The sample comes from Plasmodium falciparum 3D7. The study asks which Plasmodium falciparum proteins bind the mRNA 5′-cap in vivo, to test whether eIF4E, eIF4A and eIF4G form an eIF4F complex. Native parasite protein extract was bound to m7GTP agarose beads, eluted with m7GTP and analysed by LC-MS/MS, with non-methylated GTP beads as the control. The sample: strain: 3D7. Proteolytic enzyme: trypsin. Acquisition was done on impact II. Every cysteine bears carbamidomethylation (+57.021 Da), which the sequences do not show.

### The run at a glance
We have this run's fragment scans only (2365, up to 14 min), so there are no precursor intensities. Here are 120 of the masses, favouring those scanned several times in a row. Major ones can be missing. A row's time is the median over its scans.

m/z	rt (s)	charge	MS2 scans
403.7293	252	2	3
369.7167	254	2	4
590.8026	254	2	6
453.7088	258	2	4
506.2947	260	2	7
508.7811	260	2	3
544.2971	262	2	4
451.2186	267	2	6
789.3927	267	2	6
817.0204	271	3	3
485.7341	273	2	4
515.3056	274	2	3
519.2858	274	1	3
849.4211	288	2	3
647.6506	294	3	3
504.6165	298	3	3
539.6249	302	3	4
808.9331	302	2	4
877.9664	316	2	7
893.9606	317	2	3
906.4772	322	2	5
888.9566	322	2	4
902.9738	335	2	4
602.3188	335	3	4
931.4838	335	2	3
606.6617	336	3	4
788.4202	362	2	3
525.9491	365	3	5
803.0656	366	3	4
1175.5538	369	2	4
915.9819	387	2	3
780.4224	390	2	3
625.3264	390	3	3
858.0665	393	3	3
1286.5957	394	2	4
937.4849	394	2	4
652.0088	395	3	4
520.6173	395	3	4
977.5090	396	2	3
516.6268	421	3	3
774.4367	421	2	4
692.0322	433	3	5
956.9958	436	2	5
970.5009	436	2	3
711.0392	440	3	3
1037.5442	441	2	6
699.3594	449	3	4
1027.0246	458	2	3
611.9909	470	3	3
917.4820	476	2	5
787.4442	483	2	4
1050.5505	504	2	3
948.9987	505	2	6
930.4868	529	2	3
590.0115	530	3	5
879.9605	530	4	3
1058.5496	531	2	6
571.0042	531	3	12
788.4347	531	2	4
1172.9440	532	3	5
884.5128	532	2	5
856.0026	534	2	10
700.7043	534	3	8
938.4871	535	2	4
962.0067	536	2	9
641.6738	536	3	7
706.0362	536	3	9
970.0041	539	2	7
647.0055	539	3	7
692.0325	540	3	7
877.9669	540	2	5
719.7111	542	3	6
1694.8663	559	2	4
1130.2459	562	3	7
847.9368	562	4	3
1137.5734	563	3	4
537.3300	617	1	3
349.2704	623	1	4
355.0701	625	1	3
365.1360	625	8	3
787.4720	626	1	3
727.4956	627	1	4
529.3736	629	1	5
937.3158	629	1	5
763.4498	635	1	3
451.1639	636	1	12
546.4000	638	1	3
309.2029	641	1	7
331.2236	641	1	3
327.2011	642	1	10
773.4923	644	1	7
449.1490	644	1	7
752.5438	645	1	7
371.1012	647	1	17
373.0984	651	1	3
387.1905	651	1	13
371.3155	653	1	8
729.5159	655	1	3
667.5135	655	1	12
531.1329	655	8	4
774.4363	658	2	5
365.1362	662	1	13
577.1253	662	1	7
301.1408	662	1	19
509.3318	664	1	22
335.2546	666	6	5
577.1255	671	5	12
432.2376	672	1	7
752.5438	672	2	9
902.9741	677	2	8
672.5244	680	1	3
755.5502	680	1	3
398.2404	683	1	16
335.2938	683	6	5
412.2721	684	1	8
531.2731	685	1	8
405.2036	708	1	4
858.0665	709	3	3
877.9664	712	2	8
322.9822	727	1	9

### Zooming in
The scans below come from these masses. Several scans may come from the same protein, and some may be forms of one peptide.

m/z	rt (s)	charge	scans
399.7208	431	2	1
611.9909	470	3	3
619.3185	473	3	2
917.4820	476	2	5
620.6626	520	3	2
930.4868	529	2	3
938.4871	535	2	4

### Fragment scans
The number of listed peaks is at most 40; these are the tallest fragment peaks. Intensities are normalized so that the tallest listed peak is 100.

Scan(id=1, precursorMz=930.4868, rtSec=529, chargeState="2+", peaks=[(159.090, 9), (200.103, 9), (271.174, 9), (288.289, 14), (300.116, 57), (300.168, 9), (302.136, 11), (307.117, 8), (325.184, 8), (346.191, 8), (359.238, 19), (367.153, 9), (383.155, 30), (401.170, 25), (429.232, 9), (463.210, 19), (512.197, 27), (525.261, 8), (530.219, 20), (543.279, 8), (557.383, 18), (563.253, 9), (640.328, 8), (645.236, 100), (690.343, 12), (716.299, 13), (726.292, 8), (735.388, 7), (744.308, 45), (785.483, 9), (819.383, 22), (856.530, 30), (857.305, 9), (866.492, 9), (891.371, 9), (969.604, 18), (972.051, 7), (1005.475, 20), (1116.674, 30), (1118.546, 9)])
Interpretation: [Delta:H(2)C(2)]-SGETEDVFIADLVVALR (0.90)
Peak assignments: 271.174: y2-NH3; 300.116: b3; 359.238: y3; 383.155: b4-H2O; 401.170: b4; 512.197: b5-H2O; 530.219: b5; 557.383: y5; 645.236: b6; 726.292: b7-H2O; 744.308: b7; 785.483: y7; 856.530: y8; 891.371: b8; 969.604: y9; 1116.674: y10

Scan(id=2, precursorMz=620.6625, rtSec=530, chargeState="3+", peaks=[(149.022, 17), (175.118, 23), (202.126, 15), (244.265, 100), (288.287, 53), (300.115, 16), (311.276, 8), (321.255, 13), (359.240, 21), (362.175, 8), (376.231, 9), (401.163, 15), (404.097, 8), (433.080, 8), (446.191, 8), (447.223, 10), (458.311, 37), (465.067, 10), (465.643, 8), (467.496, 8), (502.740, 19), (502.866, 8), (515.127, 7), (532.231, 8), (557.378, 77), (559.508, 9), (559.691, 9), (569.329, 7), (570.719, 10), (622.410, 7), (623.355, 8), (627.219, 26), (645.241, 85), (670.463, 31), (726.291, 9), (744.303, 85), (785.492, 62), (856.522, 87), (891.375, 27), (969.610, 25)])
Same neutral mass as scan 1, at another charge and at about the same time. Recurring here: scan 1's b6, b7, b8, y3, y5, y7, y8 and y9.
Interpretation: [Delta:H(2)C(2)]-SGETEDVFIADLVVALR (0.85)
Peak assignments: 175.118: y1; 300.115: b3; 359.240: y3; 401.163: b4; 447.223: int. FIAD; 458.311: y4; 557.378: y5; 627.219: b6-H2O; 645.241: b6; 670.463: y6; 726.291: b7-H2O; 744.303: b7; 785.492: y7; 856.522: y8; 891.375: b8; 969.610: y9

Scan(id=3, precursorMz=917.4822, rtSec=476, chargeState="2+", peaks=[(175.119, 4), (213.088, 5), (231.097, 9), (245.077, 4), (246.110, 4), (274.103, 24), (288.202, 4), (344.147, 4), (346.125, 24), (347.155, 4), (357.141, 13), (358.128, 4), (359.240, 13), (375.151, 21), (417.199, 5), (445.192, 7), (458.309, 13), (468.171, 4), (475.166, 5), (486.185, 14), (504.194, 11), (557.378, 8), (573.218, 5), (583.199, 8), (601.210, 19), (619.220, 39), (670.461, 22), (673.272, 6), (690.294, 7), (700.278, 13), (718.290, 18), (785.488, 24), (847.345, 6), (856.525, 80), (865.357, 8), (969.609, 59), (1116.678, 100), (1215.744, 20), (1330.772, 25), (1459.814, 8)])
Against scan 1, the neutral mass is about 26.01 Da lighter. The peaks in common include that scan's y3, y5, y7, y8, y9 and y10. Moved by the same mass: that scan's b3 to 274.103, b4 to 375.151, b6 to 619.220, b7 to 718.290, b8 to 865.357.
Interpretation: SGETEDVFIADLVVALR (0.99)
Peak assignments: 175.119: y1; 213.088: int. ET-H2O; 231.097: int. ET; 245.077: int. ED; 246.110: a3; 274.103: b3; 288.202: y2; 344.147: int. EDV; 346.125: int. TED; 347.155: a4; 357.141: b4-H2O; 359.240: y3; 375.151: b4; 445.192: int. TEDV; 458.309: y4; 475.166: int. ETED; 486.185: b5-H2O; 504.194: b5; 557.378: y5; 601.210: b6-H2O; 619.220: b6; 670.461: y6; 690.294: a7; 700.278: b7-H2O; 718.290: b7; 785.488: y7; 847.345: b8-H2O; 856.525: y8; 865.357: b8; 969.609: y9; 1116.678: y10; 1215.744: y11; 1330.772: y12; 1459.814: y13

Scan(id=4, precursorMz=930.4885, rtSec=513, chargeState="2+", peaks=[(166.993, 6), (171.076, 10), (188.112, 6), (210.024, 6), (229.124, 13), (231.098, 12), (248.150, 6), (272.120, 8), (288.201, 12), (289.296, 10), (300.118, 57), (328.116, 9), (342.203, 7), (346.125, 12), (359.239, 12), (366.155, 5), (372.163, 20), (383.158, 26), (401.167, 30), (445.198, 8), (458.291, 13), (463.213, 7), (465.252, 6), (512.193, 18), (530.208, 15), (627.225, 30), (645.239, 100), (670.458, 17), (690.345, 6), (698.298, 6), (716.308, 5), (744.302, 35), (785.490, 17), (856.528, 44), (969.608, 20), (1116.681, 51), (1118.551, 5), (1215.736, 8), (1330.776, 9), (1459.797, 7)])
Same neutral mass as scan 2, in a different charge state and at about the same time. Shared peaks include that scan's b4, b6, b7, y3, y6, y7, y8 and y9.
Interpretation: [Delta:H(2)C(2)]-SGETEDVFIADLVVALR (0.90)
Peak assignments: 171.076: b2; 231.098: int. ET; 272.120: a3; 288.201: y2; 300.118: b3; 328.116: int. TED-H2O; 346.125: int. TED; 359.239: y3; 383.158: b4-H2O; 401.167: b4; 512.193: b5-H2O; 530.208: b5; 627.225: b6-H2O; 645.239: b6; 670.458: y6; 716.308: a7; 744.302: b7; 785.490: y7; 856.528: y8; 969.608: y9; 1116.681: y10; 1215.736: y11; 1330.776: y12; 1459.797: y13

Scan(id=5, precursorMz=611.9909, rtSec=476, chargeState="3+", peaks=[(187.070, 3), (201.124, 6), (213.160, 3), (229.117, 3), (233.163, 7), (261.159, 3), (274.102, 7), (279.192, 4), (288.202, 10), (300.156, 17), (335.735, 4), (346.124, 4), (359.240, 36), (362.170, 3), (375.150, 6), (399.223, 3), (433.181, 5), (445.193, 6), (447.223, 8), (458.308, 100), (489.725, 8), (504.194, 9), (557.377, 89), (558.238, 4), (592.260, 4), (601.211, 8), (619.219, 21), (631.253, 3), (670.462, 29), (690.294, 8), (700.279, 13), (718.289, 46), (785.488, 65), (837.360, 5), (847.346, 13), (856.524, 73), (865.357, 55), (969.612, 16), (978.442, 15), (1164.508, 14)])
Same neutral mass as scan 3, at another charge and at about the same time. Shared peaks include scan 3's y2, y3, y4, y5, y6, y7, y8 and y9.
Interpretation: SGETEDVFIADLVVALR (0.99)
Peak assignments: 187.070: int. GE; 201.124: int. DL-CO; 213.160: int. LV; 229.117: int. DL; 233.163: int. FI-CO; 261.159: int. FI; 274.102: b3; 279.192: y5++; 288.202: y2; 300.156: int. IAD; 335.735: y6++; 346.124: int. TED; 359.240: y3; 362.170: int. DVF; 375.150: b4; 399.223: int. ADLV; 445.193: int. TEDV; 447.223: int. FIAD; 458.308: y4; 504.194: b5; 557.377: y5; 601.211: b6-H2O; 619.219: b6; 670.462: y6; 690.294: a7; 700.279: b7-H2O; 718.289: b7; 785.488: y7; 837.360: a8; 847.346: b8-H2O; 856.524: y8; 865.357: b8; 969.612: y9; 978.442: b9; 1164.508: b11

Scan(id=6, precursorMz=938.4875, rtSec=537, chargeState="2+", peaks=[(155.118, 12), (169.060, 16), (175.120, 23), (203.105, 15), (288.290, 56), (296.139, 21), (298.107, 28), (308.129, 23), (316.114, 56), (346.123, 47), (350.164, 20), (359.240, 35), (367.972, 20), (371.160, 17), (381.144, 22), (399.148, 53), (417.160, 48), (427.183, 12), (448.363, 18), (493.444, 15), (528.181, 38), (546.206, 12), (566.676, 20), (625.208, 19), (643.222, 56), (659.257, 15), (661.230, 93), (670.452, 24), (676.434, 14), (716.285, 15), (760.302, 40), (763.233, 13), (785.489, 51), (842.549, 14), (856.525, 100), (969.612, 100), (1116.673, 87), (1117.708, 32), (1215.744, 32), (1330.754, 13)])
Relative to scan 5, this peptide measures about 42.01 Da heavier. Recurring here: scan 5's y3, y6, y7, y8 and y9. Shifted by that mass: scan 5's b3 to 316.114, b4 to 417.160, b5 to 546.206, b6 to 661.230, b7 to 760.302.
Interpretation: [Acetyl]-SGETEDVFIADLVVALR (0.90)
Peak assignments: 169.060: b2-H2O; 175.120: y1; 298.107: b3-H2O; 316.114: b3; 346.123: int. TED; 359.240: y3; 399.148: b4-H2O; 417.160: b4; 546.206: b5; 643.222: b6-H2O; 661.230: b6; 670.452: y6; 760.302: b7; 785.489: y7; 856.525: y8; 969.612: y9; 1116.673: y10; 1215.744: y11; 1330.754: y12

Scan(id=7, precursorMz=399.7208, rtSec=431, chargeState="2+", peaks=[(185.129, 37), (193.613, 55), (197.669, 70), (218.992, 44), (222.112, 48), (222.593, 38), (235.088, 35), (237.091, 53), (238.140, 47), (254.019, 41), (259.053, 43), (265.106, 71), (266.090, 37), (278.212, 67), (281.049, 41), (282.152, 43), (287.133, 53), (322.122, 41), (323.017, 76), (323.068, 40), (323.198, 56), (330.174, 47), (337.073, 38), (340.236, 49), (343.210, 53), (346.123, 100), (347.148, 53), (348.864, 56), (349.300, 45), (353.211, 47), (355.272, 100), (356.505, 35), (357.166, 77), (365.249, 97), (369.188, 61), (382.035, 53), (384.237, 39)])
Interpretation: THVIIES (0.60)
Peak assignments: 235.088: y2

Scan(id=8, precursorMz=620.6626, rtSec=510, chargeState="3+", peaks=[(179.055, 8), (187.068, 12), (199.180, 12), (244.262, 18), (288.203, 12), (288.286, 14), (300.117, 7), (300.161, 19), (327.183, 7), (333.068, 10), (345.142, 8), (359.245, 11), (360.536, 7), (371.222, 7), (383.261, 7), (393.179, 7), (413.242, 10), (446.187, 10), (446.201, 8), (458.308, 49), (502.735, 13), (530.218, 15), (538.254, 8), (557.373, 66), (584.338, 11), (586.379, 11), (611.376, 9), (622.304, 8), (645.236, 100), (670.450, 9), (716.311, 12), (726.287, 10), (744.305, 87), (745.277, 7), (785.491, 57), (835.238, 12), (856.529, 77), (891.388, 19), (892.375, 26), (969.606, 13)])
Same precursor as scan 2 and at about the same time. Shared peaks include that scan's b8, y3, y4, y5, y6, y7, y8 and y9.
Interpretation: [Delta:H(2)C(2)]-SGETEDVFIADLVVALR (0.80)
Peak assignments: 288.203: y2; 300.117: b3; 359.245: y3; 413.242: int. IADL; 458.308: y4; 530.218: b5; 557.373: y5; 645.236: b6; 670.450: y6; 716.311: a7; 726.287: b7-H2O; 744.305: b7; 785.491: y7; 856.529: y8; 891.388: b8; 969.606: y9

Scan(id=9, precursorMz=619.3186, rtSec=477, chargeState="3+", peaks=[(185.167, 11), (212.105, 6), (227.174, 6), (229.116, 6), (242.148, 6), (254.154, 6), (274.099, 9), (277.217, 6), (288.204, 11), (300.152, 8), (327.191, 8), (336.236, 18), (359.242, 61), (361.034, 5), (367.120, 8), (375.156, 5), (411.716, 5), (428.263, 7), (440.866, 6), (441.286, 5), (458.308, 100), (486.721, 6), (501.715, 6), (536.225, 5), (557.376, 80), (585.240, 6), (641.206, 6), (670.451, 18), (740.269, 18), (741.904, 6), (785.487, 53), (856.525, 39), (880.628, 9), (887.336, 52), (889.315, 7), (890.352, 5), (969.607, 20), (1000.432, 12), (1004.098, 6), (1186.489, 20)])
Relative to scan 5, the neutral mass is about 21.98 Da heavier. Recurring here: that scan's y2, y3, y4, y5, y6, y7, y8 and y9. Shifted by that mass: that scan's b6 to 641.206, b7 to 740.269, b8 to 887.336, b9 to 1000.432, b11 to 1186.489.
Interpretation: SGETEDVFIADLVVALR, carrying a sodium ion in place of a proton (+21.982 Da) at an undetermined site (0.90)
Peak assignments: 229.116: int. DL; 274.099: b3; 288.204: y2; 359.242: y3; 375.156: b4; 441.286: y4-NH3; 458.308: y4; 557.376: y5; 641.206: b6; 670.451: y6; 740.269: b7; 785.487: y7; 856.525: y8; 887.336: b8; 969.607: y9; 1000.432: b9; 1186.489: b11

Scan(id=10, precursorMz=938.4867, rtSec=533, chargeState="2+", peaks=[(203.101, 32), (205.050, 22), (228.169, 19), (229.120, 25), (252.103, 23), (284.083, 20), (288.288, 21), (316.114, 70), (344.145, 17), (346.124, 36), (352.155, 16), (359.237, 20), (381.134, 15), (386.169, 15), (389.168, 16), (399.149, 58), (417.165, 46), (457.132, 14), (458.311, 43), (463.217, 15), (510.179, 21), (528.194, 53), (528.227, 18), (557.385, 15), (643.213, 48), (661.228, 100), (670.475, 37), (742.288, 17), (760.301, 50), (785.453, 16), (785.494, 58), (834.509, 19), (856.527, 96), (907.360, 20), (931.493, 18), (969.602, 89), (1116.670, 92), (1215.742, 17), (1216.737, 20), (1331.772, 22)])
Same precursor as scan 6 and at about the same time. Shared peaks include scan 6's b6, b7, y3, y7, y8, y9, y10 and y11.
Interpretation: [Acetyl]-SGETEDVFIADLVVALR (0.90)
Peak assignments: 229.120: int. DL; 316.114: b3; 344.145: int. EDV; 346.124: int. TED; 359.237: y3; 389.168: a4; 399.149: b4-H2O; 417.165: b4; 458.311: y4; 528.194: b5-H2O; 557.385: y5; 643.213: b6-H2O; 661.228: b6; 742.288: b7-H2O; 760.301: b7; 785.494: y7; 856.527: y8; 907.360: b8; 969.602: y9; 1116.670: y10; 1215.742: y11; 1216.737: y11 isotope

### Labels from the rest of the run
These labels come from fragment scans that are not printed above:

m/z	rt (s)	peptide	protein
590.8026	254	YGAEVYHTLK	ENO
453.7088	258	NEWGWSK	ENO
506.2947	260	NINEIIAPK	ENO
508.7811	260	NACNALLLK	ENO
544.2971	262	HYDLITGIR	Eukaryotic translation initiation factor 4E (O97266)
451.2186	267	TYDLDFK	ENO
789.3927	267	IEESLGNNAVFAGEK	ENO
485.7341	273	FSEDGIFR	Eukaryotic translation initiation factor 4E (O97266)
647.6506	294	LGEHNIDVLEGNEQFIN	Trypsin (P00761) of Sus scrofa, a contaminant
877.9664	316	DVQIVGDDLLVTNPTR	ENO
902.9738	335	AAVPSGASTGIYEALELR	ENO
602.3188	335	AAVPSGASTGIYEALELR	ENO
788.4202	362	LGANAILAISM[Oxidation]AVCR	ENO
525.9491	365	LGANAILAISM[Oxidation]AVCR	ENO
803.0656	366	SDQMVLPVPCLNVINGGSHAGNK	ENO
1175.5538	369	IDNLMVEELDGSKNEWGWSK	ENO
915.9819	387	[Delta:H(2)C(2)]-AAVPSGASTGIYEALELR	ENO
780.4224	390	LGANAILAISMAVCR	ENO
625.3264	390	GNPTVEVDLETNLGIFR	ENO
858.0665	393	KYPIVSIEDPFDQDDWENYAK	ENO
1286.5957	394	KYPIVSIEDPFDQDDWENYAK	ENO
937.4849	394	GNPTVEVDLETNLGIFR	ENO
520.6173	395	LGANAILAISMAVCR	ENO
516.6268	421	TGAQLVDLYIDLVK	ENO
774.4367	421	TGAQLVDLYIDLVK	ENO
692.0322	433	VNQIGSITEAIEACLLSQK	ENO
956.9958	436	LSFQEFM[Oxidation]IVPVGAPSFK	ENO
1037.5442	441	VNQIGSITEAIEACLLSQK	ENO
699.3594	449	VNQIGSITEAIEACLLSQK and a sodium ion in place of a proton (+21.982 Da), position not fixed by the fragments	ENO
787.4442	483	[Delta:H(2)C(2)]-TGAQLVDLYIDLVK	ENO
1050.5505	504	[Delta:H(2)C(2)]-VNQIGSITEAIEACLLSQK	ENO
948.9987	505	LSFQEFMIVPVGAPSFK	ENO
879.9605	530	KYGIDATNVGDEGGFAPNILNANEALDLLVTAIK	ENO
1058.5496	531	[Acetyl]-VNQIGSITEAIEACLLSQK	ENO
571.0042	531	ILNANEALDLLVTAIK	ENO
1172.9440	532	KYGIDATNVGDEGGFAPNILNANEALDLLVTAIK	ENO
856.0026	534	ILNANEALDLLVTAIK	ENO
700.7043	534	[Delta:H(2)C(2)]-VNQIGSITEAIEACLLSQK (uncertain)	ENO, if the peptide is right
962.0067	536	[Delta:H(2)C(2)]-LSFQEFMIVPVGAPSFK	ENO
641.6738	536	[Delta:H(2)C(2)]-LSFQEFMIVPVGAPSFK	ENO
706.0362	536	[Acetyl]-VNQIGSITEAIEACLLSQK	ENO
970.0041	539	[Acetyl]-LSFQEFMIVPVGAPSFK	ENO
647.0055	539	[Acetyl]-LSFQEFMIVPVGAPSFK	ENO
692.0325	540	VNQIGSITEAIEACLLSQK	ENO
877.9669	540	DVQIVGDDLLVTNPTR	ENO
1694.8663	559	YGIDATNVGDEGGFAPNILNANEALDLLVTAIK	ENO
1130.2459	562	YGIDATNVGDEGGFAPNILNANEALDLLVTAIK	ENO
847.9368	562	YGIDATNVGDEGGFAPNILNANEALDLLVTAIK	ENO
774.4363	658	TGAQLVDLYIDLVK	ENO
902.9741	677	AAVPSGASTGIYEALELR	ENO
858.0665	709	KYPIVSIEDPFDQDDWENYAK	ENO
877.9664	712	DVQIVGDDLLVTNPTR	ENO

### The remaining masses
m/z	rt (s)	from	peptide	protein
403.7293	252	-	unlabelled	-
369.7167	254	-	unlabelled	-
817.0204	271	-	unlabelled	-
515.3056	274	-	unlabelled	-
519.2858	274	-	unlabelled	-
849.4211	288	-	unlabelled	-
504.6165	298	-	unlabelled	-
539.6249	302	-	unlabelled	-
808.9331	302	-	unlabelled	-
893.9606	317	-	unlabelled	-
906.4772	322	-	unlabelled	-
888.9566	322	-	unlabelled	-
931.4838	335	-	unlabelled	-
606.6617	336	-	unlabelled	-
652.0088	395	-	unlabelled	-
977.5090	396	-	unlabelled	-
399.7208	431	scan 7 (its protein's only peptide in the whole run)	THVIIES (uncertain)	Glycogen synthase kinase 3 (O77344), if the peptide is right (rests on one peptide)
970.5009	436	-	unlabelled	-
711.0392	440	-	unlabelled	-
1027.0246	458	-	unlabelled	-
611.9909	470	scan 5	SGETEDVFIADLVVALR	ENO
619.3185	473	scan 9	SGETEDVFIADLVVALR with a sodium ion in place of a proton (+21.982 Da) (unlocalised)	ENO
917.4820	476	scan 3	SGETEDVFIADLVVALR	ENO
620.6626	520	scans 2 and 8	[Delta:H(2)C(2)]-SGETEDVFIADLVVALR	ENO
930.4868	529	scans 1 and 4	[Delta:H(2)C(2)]-SGETEDVFIADLVVALR	ENO
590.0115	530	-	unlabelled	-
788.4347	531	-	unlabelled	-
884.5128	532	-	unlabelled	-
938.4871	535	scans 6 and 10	[Acetyl]-SGETEDVFIADLVVALR	ENO
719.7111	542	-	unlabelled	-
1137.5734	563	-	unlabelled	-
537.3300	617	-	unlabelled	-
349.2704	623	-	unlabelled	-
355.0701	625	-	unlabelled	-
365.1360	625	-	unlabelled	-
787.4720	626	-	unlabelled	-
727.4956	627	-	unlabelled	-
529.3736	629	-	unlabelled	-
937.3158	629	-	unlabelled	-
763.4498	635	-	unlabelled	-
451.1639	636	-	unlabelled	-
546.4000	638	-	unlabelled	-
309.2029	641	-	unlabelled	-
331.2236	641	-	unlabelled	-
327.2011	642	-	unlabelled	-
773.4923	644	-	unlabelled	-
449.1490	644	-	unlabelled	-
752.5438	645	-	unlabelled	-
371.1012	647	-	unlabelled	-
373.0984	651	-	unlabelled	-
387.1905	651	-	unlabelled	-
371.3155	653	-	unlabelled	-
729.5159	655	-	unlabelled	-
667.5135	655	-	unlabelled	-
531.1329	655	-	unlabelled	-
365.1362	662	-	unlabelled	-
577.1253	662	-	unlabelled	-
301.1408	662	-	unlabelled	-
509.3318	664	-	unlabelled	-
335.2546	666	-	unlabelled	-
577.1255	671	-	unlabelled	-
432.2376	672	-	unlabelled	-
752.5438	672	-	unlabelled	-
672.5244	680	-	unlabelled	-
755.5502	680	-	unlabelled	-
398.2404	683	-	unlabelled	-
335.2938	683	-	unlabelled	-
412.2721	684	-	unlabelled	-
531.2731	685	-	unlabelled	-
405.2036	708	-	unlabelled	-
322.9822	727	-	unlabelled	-